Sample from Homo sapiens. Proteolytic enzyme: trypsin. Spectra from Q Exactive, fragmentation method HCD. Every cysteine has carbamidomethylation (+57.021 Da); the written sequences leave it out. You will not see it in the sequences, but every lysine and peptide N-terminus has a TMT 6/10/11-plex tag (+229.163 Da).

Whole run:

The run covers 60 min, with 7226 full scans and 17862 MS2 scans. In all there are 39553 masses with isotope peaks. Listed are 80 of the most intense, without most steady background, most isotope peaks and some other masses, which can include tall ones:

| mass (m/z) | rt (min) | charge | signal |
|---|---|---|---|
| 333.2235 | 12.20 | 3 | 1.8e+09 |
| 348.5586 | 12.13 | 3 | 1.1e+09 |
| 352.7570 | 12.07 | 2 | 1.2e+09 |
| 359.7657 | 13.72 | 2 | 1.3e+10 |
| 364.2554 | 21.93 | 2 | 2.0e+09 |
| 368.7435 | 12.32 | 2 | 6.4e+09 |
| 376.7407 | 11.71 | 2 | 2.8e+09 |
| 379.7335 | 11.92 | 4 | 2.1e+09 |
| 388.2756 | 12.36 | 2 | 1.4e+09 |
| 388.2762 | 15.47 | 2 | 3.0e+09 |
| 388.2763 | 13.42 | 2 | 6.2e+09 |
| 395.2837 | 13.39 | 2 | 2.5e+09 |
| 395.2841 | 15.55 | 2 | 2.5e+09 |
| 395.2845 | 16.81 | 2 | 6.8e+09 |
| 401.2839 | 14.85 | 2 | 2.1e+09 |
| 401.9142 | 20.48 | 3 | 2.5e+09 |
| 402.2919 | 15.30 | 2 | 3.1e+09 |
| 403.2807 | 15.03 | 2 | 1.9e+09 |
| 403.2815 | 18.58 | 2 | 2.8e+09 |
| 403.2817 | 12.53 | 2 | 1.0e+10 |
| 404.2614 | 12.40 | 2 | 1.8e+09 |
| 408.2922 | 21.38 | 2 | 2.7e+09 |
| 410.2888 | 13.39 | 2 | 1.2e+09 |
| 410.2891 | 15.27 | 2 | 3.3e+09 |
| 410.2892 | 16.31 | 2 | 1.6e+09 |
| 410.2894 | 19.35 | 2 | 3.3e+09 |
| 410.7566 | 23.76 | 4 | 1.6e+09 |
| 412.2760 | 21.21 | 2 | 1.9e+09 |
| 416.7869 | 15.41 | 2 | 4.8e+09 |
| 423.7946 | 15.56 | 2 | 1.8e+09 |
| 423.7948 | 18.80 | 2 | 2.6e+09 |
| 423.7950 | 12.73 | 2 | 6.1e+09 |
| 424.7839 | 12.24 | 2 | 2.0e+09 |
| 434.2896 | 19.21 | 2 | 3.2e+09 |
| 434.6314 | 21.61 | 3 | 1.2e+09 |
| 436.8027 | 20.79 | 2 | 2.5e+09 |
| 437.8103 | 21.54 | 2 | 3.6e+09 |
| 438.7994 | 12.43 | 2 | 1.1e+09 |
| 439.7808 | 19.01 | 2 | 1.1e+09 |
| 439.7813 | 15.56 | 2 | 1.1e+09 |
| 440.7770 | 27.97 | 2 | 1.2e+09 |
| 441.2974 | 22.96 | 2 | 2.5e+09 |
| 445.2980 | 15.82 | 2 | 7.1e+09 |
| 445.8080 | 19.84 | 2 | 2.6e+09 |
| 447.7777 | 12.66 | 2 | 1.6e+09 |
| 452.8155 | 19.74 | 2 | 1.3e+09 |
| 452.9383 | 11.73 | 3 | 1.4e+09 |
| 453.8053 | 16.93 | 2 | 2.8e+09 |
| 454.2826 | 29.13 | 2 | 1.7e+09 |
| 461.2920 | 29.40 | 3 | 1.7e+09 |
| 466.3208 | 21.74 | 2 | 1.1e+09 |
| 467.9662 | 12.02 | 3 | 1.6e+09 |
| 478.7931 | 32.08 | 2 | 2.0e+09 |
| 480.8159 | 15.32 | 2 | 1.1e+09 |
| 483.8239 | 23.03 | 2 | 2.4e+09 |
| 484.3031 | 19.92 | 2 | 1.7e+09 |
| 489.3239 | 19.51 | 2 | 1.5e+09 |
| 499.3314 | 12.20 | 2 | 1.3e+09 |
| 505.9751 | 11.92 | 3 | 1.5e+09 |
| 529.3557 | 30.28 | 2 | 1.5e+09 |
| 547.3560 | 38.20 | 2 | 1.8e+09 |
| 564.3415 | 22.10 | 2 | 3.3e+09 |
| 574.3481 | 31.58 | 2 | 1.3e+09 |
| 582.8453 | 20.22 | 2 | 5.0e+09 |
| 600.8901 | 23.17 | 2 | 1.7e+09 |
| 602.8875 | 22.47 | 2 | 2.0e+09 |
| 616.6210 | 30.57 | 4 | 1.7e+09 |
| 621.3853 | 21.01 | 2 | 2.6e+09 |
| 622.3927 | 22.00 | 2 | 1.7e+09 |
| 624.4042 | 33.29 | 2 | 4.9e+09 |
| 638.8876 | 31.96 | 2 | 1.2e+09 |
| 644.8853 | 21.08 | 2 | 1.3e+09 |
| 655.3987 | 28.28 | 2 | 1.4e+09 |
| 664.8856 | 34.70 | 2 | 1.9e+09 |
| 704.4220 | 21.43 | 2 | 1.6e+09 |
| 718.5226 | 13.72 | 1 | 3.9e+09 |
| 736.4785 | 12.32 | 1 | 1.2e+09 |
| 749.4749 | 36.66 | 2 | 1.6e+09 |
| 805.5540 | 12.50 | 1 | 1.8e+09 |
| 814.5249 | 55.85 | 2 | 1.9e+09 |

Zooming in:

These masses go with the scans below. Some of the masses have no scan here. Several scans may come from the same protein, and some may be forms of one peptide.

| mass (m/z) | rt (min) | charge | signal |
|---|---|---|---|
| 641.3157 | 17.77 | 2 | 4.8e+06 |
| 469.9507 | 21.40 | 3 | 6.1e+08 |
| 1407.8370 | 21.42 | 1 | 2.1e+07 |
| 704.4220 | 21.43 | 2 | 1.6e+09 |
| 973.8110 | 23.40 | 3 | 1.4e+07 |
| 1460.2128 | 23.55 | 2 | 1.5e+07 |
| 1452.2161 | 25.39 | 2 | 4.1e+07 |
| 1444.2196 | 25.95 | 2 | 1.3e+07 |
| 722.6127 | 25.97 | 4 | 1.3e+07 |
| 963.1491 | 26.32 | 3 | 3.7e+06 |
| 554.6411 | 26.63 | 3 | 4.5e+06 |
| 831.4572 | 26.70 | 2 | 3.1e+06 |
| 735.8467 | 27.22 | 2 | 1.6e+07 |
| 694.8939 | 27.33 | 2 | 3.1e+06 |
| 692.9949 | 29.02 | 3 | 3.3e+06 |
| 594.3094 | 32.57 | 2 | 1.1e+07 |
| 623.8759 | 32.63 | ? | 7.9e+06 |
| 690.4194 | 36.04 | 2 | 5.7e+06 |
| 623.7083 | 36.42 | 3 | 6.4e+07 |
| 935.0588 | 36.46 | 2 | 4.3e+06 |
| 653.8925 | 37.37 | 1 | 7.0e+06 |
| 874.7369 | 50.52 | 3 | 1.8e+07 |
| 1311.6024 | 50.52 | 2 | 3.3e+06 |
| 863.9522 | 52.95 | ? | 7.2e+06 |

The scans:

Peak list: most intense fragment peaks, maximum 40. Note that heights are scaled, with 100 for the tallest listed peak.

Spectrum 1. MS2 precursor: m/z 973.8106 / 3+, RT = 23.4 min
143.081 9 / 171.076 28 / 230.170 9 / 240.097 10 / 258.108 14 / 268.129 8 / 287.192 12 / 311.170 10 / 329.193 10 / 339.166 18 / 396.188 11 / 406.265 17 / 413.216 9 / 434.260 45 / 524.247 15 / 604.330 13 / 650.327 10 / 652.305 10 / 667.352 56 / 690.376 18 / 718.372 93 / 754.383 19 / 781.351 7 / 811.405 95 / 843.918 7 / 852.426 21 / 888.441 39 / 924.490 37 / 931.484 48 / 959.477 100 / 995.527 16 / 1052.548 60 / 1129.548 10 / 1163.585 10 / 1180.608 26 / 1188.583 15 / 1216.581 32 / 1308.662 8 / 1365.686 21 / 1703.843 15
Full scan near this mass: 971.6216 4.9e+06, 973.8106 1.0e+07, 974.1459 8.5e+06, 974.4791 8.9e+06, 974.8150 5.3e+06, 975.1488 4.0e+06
Best candidate: GFP(+15.99)GNP(+15.99)GAP(+15.99)GSP(+15.99)GPAGQQGAIGSP(+15.99)GPAGPR [medium, 65%] / other [very low, 35%]
Source protein: Collagen alpha-1(III) chain (COL3A1, P02461), if the peptide is right
Peak identities: 143.081 -> int. P(+15.99)G-CO; 171.076 -> int. P(+15.99)G; 230.170 -> whole tag; 240.097 -> int. P(+15.99)GS-H2O; 258.108 -> int. P(+15.99)GS; 268.129 -> int. P(+15.99)GP; 287.192 -> b1; 329.193 -> y3; 339.166 -> int. P(+15.99)GPA; 396.188 -> int. P(+15.99)GPAG; 406.265 -> a2; 434.260 -> b2; 524.247 -> int. P(+15.99)GPAGQ; 604.330 -> b4; 650.327 -> y7-NH3; 667.352 -> y7; 690.376 -> a5; 718.372 -> b5; 754.383 -> y8; 811.405 -> y9; 843.918 -> y19-NH3++; 852.426 -> y19++; 888.441 -> b7; 924.490 -> y10; 931.484 -> a8; 959.477 -> b8; 995.527 -> y11; 1052.548 -> y12; 1129.548 -> b10; 1163.585 -> y13-NH3; 1180.608 -> y13; 1188.583 -> a11; 1216.581 -> b11; 1308.662 -> y14; 1365.686 -> y15; 1703.843 -> y19

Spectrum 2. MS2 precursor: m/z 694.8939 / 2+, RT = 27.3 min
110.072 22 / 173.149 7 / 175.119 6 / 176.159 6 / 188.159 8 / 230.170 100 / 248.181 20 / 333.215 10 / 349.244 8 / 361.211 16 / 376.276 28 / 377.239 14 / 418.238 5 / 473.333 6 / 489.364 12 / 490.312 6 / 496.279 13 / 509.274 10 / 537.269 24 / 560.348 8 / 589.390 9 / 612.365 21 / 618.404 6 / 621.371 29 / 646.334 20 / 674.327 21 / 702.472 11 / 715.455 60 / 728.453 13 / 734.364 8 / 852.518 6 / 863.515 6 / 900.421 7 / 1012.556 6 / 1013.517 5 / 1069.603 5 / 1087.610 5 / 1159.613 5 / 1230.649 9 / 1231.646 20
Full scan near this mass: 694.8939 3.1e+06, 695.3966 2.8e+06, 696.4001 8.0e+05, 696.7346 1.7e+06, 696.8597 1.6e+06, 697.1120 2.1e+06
Best candidate: FCHPELK [high, 99%]
Source protein: Collagen alpha-1(III) chain (COL3A1, P02461)
Peak identities: 110.072 -> Imm-H; 230.170 -> whole tag; 349.244 -> a1; 376.276 -> y1; 377.239 -> b1; 489.364 -> y2; 509.274 -> a2; 537.269 -> b2; 618.404 -> y3; 646.334 -> a3; 674.327 -> b3; 715.455 -> y4; 852.518 -> y5; 900.421 -> b5; 1012.556 -> y6; 1013.517 -> b6

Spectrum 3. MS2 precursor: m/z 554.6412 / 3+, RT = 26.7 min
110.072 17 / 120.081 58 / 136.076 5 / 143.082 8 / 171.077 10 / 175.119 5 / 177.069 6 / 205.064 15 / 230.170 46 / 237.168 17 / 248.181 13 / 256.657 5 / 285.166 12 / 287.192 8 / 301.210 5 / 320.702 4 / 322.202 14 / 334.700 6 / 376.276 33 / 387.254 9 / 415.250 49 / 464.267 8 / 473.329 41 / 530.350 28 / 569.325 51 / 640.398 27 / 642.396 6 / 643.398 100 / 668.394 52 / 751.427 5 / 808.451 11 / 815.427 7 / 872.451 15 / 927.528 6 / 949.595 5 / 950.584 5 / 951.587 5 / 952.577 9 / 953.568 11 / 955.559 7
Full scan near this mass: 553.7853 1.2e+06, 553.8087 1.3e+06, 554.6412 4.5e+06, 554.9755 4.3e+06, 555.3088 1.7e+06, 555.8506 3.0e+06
Best candidate: GQPGVM(+15.99)GFP(+15.99)GPK [fairly high, 90%]
Source protein: Collagen alpha-1(III) chain (COL3A1, P02461) (or a close relative)
Peak identities: 120.081 -> Imm-F; 143.082 -> int. P(+15.99)G-CO; 171.077 -> int. P(+15.99)G; 177.069 -> int. M(+15.99)G-CO; 205.064 -> int. M(+15.99)G; 230.170 -> whole tag; 237.168 -> y2++; 287.192 -> b1; 322.202 -> y4++; 376.276 -> y1; 387.254 -> a2; 415.250 -> b2; 473.329 -> y2; 530.350 -> y3; 569.325 -> b4; 640.398 -> a5; 643.398 -> y4; 668.394 -> b5; 751.427 -> b6-CH4SO; 808.451 -> b7-CH4SO; 815.427 -> b6; 872.451 -> b7

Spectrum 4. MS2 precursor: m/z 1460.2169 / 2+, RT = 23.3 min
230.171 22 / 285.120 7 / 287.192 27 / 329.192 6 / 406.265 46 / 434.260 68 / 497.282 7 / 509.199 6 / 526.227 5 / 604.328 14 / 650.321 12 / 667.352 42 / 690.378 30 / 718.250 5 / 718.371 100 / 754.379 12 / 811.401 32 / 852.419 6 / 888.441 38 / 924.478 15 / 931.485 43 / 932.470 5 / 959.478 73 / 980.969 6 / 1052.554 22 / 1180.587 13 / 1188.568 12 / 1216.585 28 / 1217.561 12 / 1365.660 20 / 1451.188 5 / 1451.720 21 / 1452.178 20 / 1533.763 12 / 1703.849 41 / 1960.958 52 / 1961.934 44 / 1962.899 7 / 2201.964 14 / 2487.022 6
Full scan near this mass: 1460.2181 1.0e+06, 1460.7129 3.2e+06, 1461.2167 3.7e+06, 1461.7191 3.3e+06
Best candidate: GFP(+15.99)GNP(+15.99)GAP(+15.99)GSP(+15.99)GPAGQQGAIGSP(+15.99)GPAGPR [medium, 70%] / other [very low, 30%]
Source protein: Collagen alpha-1(III) chain (COL3A1, P02461), if the peptide is right
Peak identities: 230.171 -> whole tag; 285.120 -> int. P(+15.99)GN; 287.192 -> b1; 329.192 -> y3; 406.265 -> a2; 434.260 -> b2; 497.282 -> y5; 526.227 -> int. P(+15.99)GNP(+15.99)GA; 604.328 -> b4; 650.321 -> y7-NH3; 667.352 -> y7; 690.378 -> a5; 718.371 -> b5; 754.379 -> y8; 811.401 -> y9; 852.419 -> y19++; 888.441 -> b7; 924.478 -> y10; 931.485 -> a8; 959.478 -> b8; 980.969 -> y22++; 1052.554 -> y12; 1180.587 -> y13; 1216.585 -> b11; 1365.660 -> y15; 1451.188 -> prec-H2O++; 1451.720 -> prec-NH3++; 1533.763 -> y17; 1703.849 -> y19; 1960.958 -> y22

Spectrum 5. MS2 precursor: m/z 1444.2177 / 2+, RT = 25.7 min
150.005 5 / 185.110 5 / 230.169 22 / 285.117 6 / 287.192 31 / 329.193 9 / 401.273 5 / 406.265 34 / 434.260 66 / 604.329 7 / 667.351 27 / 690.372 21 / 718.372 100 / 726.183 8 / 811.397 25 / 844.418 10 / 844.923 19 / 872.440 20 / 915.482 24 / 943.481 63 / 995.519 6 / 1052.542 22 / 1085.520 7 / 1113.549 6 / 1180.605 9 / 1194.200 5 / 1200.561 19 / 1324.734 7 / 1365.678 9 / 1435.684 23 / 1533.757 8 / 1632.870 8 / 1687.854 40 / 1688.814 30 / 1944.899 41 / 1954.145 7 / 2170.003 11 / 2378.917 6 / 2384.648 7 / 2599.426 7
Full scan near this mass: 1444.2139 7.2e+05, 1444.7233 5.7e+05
Best candidate: GFP(+15.99)GNPGAP(+15.99)GSPGPAGQQGAIGSP(+15.99)GPAGPR [medium, 70%] / other [very low, 30%]
Source protein: Collagen alpha-1(III) chain (COL3A1, P02461), if the peptide is right
Peak identities: 230.169 -> whole tag; 285.117 -> int. P(+15.99)GN; 287.192 -> b1; 329.193 -> y3; 406.265 -> a2; 434.260 -> b2; 604.329 -> b4; 667.351 -> y7; 690.372 -> a5; 718.372 -> b5; 811.397 -> y9; 844.418 -> y19++; 844.923 -> y19++ 13C; 872.440 -> b7; 915.482 -> a8; 943.481 -> b8; 995.519 -> y11; 1052.542 -> y12; 1085.520 -> y25++; 1113.549 -> b10; 1180.605 -> y13; 1200.561 -> b11; 1365.678 -> y15; 1435.684 -> prec-NH3++; 1533.757 -> y17; 1687.854 -> y19

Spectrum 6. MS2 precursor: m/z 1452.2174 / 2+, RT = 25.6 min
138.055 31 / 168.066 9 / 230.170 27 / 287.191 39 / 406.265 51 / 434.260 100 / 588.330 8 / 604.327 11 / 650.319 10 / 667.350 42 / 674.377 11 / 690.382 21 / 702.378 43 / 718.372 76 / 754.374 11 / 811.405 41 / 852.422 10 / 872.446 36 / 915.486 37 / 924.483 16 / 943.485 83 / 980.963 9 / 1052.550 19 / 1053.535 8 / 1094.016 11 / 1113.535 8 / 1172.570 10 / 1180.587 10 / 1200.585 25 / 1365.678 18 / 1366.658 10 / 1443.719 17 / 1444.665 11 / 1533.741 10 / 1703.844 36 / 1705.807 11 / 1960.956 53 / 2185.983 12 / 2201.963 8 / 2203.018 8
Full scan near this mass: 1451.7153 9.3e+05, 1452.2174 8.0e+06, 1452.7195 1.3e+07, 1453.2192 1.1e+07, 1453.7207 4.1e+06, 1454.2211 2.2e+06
Best candidate: GFP(+15.99)GNPGAP(+15.99)GSP(+15.99)GPAGQQGAIGSP(+15.99)GPAGPR [very low, 35%] / GFPGNP(+15.99)GAP(+15.99)GSP(+15.99)GPAGQQGAIGSP(+15.99)GPAGPR [very low, 25%] / other [low, 40%]
Same sequence; the site is what is uncertain.
Source protein: Collagen alpha-1(III) chain (COL3A1, P02461), if the peptide is right
Peak identities under the best match: 230.170 -> whole tag; 287.191 -> b1; 406.265 -> a2; 434.260 -> b2; 604.327 -> b4; 650.319 -> y7-NH3; 667.350 -> y7; 718.372 -> b5; 754.374 -> y8; 811.405 -> y9; 852.422 -> y19++; 872.446 -> b7; 915.486 -> a8; 924.483 -> y10; 943.485 -> b8; 980.963 -> y22++; 1052.550 -> y12; 1113.535 -> b10; 1200.585 -> b11; 1365.678 -> y15; 1443.719 -> prec-NH3++; 1703.844 -> y19; 1705.807 -> b17-H2O; 1960.956 -> y22

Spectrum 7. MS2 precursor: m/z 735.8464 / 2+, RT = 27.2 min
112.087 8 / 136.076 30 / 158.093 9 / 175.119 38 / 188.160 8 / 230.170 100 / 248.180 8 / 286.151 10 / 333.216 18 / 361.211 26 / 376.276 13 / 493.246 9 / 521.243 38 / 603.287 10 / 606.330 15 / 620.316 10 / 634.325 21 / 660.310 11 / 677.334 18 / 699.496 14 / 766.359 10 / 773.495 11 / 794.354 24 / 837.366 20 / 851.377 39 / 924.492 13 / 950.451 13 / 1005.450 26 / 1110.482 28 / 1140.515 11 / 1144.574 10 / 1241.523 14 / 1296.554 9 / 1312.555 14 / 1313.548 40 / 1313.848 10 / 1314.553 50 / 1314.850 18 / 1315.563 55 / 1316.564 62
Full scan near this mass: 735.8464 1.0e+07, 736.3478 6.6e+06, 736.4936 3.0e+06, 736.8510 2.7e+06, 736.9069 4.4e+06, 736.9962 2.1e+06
Best candidate: MCICGPGYQR [high, 99%]
Source protein: Fibrillin-1 (FBN1, P35555)
Peak identities: 112.087 -> Imm-R-NH3; 136.076 -> Imm-Y; 158.093 -> y1-NH3; 175.119 -> y1; 230.170 -> whole tag; 286.151 -> y2-NH3; 333.216 -> a1; 361.211 -> b1; 493.246 -> a2; 521.243 -> b2; 603.287 -> y5-NH3; 606.330 -> a3; 620.316 -> y5; 634.325 -> b3; 660.310 -> y6-NH3; 677.334 -> y6; 766.359 -> a4; 794.354 -> b4; 837.366 -> y7; 851.377 -> b5; 950.451 -> y8; 1005.450 -> b7; 1110.482 -> y9

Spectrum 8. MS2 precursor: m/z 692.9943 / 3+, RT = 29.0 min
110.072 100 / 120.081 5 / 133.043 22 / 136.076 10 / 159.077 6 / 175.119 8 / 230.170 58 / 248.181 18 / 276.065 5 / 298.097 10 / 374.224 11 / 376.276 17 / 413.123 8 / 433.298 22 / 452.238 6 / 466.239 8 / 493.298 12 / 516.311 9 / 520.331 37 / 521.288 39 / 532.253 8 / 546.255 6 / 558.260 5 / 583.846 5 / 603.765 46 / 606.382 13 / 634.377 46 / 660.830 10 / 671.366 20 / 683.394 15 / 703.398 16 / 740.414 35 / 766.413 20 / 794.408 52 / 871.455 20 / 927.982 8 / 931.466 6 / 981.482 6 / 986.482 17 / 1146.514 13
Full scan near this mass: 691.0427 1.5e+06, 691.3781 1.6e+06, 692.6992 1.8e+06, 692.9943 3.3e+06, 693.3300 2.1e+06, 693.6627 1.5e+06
Best candidate: GSFICHCDMGYSGK [high, 99%]
Source protein: Fibrillin-1 (FBN1, P35555)
Peak identities: 110.072 -> Imm-H; 120.081 -> Imm-F; 133.043 -> Imm-C(cam); 136.076 -> Imm-Y; 230.170 -> whole tag; 276.065 -> int. CD; 298.097 -> int. CH; 374.224 -> b2; 376.276 -> y1; 413.123 -> int. HCD; 433.298 -> y2; 466.239 -> b6++; 493.298 -> a3; 520.331 -> y3; 521.288 -> b3; 546.255 -> b7++; 603.765 -> b8++; 606.382 -> a4; 634.377 -> b4; 683.394 -> y4; 740.414 -> y5; 766.413 -> a5; 794.408 -> b5; 871.455 -> y6; 931.466 -> b6; 986.482 -> y7; 1146.514 -> y8

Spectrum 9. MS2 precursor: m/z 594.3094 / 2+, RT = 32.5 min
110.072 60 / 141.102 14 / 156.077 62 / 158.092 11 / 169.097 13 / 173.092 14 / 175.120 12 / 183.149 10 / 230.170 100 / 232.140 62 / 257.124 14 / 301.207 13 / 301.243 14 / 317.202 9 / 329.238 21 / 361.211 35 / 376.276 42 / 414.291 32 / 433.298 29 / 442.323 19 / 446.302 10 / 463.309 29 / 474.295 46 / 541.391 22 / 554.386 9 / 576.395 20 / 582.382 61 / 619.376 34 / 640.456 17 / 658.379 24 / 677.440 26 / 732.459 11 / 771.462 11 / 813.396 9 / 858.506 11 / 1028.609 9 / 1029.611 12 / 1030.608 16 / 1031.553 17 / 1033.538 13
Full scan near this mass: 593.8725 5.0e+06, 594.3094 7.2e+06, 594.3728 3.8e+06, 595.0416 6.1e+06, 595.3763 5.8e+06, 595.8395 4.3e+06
Best candidate: MIPSLCTH [high, 99%]
Source protein: Fibrillin-1 (FBN1, P35555)
Peak identities: 110.072 -> Imm-H; 156.077 -> y1; 230.170 -> whole tag; 257.124 -> y2; 361.211 -> b1; 446.302 -> a2; 474.295 -> b2; 658.379 -> b4; 771.462 -> b5

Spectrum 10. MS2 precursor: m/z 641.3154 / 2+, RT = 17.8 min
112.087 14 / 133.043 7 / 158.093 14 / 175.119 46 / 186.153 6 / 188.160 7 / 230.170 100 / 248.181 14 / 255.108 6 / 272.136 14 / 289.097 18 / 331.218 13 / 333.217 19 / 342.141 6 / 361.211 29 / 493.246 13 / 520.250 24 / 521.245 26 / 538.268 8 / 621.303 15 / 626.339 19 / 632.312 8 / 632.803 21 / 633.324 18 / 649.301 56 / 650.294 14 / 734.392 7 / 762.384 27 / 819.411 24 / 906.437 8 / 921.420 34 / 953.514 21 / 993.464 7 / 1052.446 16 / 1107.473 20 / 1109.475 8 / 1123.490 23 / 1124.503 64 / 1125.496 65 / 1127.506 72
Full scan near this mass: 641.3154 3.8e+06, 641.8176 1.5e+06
Best candidate: MCQIGSSNR [high, 99%]
Source protein: Fibrillin-1 (FBN1, P35555)
Peak identities: 112.087 -> Imm-R-NH3; 133.043 -> Imm-C(cam); 158.093 -> y1-NH3; 175.119 -> y1; 230.170 -> whole tag; 272.136 -> y2-NH3; 289.097 -> int. CQ; 333.217 -> a1; 361.211 -> b1; 493.246 -> a2; 520.250 -> y5; 521.245 -> b2; 621.303 -> a3; 632.312 -> prec-H2O++; 632.803 -> prec-NH3++; 633.324 -> y6; 649.301 -> b3; 734.392 -> a4; 762.384 -> b4; 819.411 -> b5; 906.437 -> b6; 921.420 -> y8; 993.464 -> b7

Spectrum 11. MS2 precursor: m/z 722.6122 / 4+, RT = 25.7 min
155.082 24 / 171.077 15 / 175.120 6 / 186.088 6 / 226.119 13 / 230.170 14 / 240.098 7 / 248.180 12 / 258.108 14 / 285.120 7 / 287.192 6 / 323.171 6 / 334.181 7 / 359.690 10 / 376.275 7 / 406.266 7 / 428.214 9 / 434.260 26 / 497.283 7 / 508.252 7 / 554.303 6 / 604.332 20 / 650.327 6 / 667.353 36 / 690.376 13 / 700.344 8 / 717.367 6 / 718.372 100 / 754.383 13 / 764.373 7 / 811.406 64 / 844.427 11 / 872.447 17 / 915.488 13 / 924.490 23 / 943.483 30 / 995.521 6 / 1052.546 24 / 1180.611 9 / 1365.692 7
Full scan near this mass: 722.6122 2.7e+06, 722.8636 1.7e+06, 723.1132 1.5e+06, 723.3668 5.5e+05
Best candidate: GFP(+15.99)GNPGAP(+15.99)GSPGPAGQQGAIGSP(+15.99)GPAGPR [low, 60%] / GFP(+15.99)GNPGAPGSP(+15.99)GPAGQQGAIGSP(+15.99)GPAGPR [very low, 10%] / other [very low, 30%]
Same sequence; the site is what is uncertain.
Source protein: Collagen alpha-1(III) chain (COL3A1, P02461), if the peptide is right
Peak identities under the best match: 155.082 -> int. PG; 171.077 -> int. P(+15.99)G; 175.120 -> y1; 186.088 -> int. GQ; 226.119 -> int. PGA; 230.170 -> whole tag; 240.098 -> int. P(+15.99)GS-H2O; 258.108 -> int. P(+15.99)GS; 285.120 -> int. P(+15.99)GN; 287.192 -> b1; 323.171 -> int. PGPA; 334.181 -> y7++; 406.266 -> a2; 434.260 -> b2; 497.283 -> y5; 508.252 -> int. PGPAGQ; 554.303 -> y6; 604.332 -> b4; 650.327 -> y7-NH3; 667.353 -> y7; 690.376 -> a5; 718.372 -> b5; 754.383 -> y8; 811.406 -> y9; 844.427 -> y19++; 872.447 -> b7; 915.488 -> a8; 924.490 -> y10; 943.483 -> b8; 995.521 -> y11; 1052.546 -> y12; 1180.611 -> y13; 1365.692 -> y15

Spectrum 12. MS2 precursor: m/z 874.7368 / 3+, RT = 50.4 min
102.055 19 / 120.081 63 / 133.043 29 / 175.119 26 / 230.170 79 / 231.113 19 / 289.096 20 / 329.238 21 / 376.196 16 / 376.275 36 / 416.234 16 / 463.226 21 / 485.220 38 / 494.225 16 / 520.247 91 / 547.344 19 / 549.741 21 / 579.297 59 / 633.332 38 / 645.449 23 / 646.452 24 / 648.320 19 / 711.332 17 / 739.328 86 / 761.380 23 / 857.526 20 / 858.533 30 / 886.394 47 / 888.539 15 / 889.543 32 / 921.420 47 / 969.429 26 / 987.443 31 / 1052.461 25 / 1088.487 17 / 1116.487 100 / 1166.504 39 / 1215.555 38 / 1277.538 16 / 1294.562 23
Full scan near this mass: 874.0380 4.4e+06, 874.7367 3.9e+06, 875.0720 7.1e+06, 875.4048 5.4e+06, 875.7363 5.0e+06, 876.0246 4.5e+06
Compared with scan 10, the neutral mass is about 1340.57 Da heavier. The peaks in common include that scan's y1, y5, y6 and y8.
Best candidate: EGYCFTEVLQNMCQIGSSNR [high, 99%]
Source protein: Fibrillin-1 (FBN1, P35555)
Peak identities: 102.055 -> Imm-E; 120.081 -> Imm-F; 133.043 -> Imm-C(cam); 175.119 -> y1; 230.170 -> whole tag; 289.096 -> int. CQ; 376.196 -> y3; 416.234 -> b2; 463.226 -> y4; 520.247 -> y5; 579.297 -> b3; 633.332 -> y6; 711.332 -> a4; 739.328 -> b4; 886.394 -> b5; 921.420 -> y8; 969.429 -> b6-H2O; 987.443 -> b6; 1052.461 -> y9; 1088.487 -> a7; 1116.487 -> b7; 1166.504 -> y10; 1215.555 -> b8; 1277.538 -> y11-NH3; 1294.562 -> y11

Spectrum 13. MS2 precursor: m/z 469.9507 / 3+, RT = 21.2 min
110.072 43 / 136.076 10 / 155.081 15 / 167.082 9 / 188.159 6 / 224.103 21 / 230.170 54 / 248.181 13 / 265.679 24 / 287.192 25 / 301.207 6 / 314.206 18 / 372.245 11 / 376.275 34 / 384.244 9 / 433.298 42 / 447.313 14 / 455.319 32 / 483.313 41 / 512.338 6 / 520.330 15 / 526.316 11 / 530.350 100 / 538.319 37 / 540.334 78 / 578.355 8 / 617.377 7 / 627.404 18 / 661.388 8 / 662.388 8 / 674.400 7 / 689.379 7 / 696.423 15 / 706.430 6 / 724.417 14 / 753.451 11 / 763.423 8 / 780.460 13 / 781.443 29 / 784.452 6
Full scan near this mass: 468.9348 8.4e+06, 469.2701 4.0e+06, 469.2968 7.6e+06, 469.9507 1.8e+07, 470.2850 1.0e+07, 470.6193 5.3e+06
Best candidate: GPVGPSGPPGK [high, 99%]
Source protein: Collagen alpha-1(III) chain (COL3A1, P02461)
Peak identities: 155.081 -> int. GP; 230.170 -> whole tag; 265.679 -> y3++; 287.192 -> b1; 314.206 -> y4++; 376.275 -> y1; 384.244 -> b2; 433.298 -> y2; 455.319 -> a3; 483.313 -> b3; 512.338 -> y3-H2O; 530.350 -> y3; 540.334 -> b4; 627.404 -> y4; 696.423 -> a6; 724.417 -> b6; 753.451 -> y6-H2O; 763.423 -> b7-H2O; 781.443 -> b7

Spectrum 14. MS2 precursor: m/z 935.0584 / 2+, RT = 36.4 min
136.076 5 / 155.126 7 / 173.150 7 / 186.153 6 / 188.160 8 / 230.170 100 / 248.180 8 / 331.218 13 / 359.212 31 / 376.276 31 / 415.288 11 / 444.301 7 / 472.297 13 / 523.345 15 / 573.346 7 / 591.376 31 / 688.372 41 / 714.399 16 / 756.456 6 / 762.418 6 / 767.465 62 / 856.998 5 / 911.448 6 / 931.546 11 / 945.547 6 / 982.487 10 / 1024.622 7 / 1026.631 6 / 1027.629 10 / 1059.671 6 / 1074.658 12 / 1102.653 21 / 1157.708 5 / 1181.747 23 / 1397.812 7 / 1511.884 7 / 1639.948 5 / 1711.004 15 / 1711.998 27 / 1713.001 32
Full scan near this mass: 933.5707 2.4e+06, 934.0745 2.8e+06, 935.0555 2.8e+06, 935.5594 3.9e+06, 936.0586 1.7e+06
Best candidate: EITN(+0.98)GKPFFK [high, 99%]
Source protein: Fibrillin-1 (FBN1, P35555)
Peak identities: 230.170 -> whole tag; 331.218 -> a1; 359.212 -> b1; 376.276 -> y1; 415.288 -> int. GK; 444.301 -> a2; 472.297 -> b2; 523.345 -> y2; 573.346 -> b3; 591.376 -> y6++; 688.372 -> b4; 767.465 -> y4; 1074.658 -> a6; 1102.653 -> b6; 1181.747 -> y6; 1397.812 -> y8

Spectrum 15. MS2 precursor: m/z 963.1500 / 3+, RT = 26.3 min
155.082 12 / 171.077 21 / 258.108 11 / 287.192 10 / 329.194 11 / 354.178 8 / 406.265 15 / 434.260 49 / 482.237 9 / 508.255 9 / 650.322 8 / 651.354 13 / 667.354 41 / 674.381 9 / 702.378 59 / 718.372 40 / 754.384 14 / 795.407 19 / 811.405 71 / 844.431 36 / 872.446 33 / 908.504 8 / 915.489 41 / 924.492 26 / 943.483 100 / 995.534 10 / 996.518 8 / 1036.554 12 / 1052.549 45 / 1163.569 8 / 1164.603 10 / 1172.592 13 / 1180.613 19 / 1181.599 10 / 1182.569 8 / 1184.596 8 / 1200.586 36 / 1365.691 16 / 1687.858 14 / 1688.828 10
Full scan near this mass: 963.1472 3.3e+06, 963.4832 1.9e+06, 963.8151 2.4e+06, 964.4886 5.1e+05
Best candidate: GFPGNP(+15.99)GAP(+15.99)GSPGPAGQQGAIGSP(+15.99)GPAGPR [very low, 35%] / GFP(+15.99)GNPGAP(+15.99)GSPGPAGQQGAIGSP(+15.99)GPAGPR [very low, 35%] / other [very low, 30%]
Same sequence; the site is what is uncertain.
Source protein: Collagen alpha-1(III) chain (COL3A1, P02461), if the peptide is right
Peak identities under the best match: 155.082 -> int. PG; 171.077 -> int. P(+15.99)G; 258.108 -> int. P(+15.99)GS; 287.192 -> b1; 329.194 -> y3; 354.178 -> int. PAGQ; 406.265 -> a2; 434.260 -> b2; 482.237 -> int. PAGQQ; 508.255 -> int. PGPAGQ; 650.322 -> y7-NH3; 667.354 -> y7; 674.381 -> a5; 702.378 -> b5; 754.384 -> y8; 811.405 -> y9; 844.431 -> y19++; 872.446 -> b7; 915.489 -> a8; 924.492 -> y10; 943.483 -> b8; 995.534 -> y11; 1052.549 -> y12; 1163.569 -> y13-NH3; 1172.592 -> a11; 1180.613 -> y13; 1182.569 -> b11-H2O; 1200.586 -> b11; 1365.691 -> y15; 1687.858 -> y19

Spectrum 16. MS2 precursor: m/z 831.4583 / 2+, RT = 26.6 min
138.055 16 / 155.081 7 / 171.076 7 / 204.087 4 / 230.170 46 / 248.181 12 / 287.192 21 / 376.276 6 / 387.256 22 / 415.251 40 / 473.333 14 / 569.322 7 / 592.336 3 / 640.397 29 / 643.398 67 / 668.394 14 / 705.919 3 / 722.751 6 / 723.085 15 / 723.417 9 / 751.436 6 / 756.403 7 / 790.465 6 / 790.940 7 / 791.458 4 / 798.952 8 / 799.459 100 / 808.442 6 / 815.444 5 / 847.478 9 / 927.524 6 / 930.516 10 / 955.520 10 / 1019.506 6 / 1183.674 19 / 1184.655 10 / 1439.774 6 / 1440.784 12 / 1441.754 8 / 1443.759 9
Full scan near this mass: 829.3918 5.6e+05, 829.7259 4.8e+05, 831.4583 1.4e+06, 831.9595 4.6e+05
Same neutral mass as scan 3, at another charge and at about the same time. The peaks in common include scan 3's b1, b2, b4, b5, y1, y2 and y4.
Best candidate: GQPGVM(+15.99)GFP(+15.99)GPK [medium, 75%] / other [very low, 25%]
Source protein: Collagen alpha-1(III) chain (COL3A1, P02461) (or a close relative), if the peptide is right
Peak identities: 230.170 -> whole tag; 287.192 -> b1; 376.276 -> y1; 387.256 -> a2; 415.251 -> b2; 473.333 -> y2; 569.322 -> b4; 640.397 -> a5; 643.398 -> y4; 668.394 -> b5; 751.436 -> b6-CH4SO; 790.465 -> y5; 799.459 -> prec-CH4SO++; 847.478 -> y6; 955.520 -> b8-CH4SO; 1183.674 -> y10-CH4SO

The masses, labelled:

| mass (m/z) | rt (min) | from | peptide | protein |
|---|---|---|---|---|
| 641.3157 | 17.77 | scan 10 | MCQIGSSNR | FBN1 |
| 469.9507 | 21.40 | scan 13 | GPVGPSGPPGK | COL3A1 |
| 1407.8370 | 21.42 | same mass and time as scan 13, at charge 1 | GPVGPSGPPGK | COL3A1 |
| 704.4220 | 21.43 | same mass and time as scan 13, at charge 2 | GPVGPSGPPGK | COL3A1 |
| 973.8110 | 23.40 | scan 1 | GFP(+15.99)GNP(+15.99)GAP(+15.99)GSP(+15.99)GPAGQQGAIGSP(+15.99)GPAGPR (uncertain) | COL3A1, if the peptide is right |
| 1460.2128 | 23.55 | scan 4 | GFP(+15.99)GNP(+15.99)GAP(+15.99)GSP(+15.99)GPAGQQGAIGSP(+15.99)GPAGPR (uncertain) | COL3A1, if the peptide is right |
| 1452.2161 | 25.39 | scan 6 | GFP(+15.99)GNPGAP(+15.99)GSP(+15.99)GPAGQQGAIGSP(+15.99)GPAGPR (only a guess) | COL3A1, if the peptide is right |
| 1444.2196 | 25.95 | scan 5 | GFP(+15.99)GNPGAP(+15.99)GSPGPAGQQGAIGSP(+15.99)GPAGPR (uncertain) | COL3A1, if the peptide is right |
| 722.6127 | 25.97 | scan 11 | GFP(+15.99)GNPGAP(+15.99)GSPGPAGQQGAIGSP(+15.99)GPAGPR (uncertain) | COL3A1, if the peptide is right |
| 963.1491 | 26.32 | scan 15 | GFPGNP(+15.99)GAP(+15.99)GSPGPAGQQGAIGSP(+15.99)GPAGPR (only a guess) | COL3A1, if the peptide is right |
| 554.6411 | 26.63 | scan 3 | GQPGVM(+15.99)GFP(+15.99)GPK | COL3A1 (or a close relative) |
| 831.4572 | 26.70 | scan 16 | GQPGVM(+15.99)GFP(+15.99)GPK (uncertain) | COL3A1 (or a close relative), if the peptide is right |
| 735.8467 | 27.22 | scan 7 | MCICGPGYQR | FBN1 |
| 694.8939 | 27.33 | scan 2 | FCHPELK | COL3A1 |
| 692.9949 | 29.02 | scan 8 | GSFICHCDMGYSGK | FBN1 |
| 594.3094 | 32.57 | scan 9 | MIPSLCTH | FBN1 |
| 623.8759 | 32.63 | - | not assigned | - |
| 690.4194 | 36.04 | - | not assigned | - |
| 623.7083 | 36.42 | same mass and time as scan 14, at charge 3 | EITN(+0.98)GKPFFK | FBN1 |
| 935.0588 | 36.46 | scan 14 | EITN(+0.98)GKPFFK | FBN1 |
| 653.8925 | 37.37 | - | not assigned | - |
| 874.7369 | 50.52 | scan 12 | EGYCFTEVLQNMCQIGSSNR | FBN1 |
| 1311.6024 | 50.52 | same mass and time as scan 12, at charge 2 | EGYCFTEVLQNMCQIGSSNR | FBN1 |
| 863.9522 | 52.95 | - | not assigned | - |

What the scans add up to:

- Scans 2, 3 and 13: 3 peptides of Collagen alpha-1(III) chain (COL3A1, P02461). These scans cover residues 573-584, 1140-1150 and 1267-1273 of its 1466 residues. 1 of the peptides could also come from a close relative. Scans 1, 4, 5, 6, 11, 15 and 16 may belong here too.
- Scans 7, 8, 9, 10, 12 and 14: 6 peptides of Fibrillin-1 (FBN1, P35555). These scans cover residues 1018-1027, 1034-1041, 1301-1314, 2273-2282 and 2336-2355 of its 2871 residues.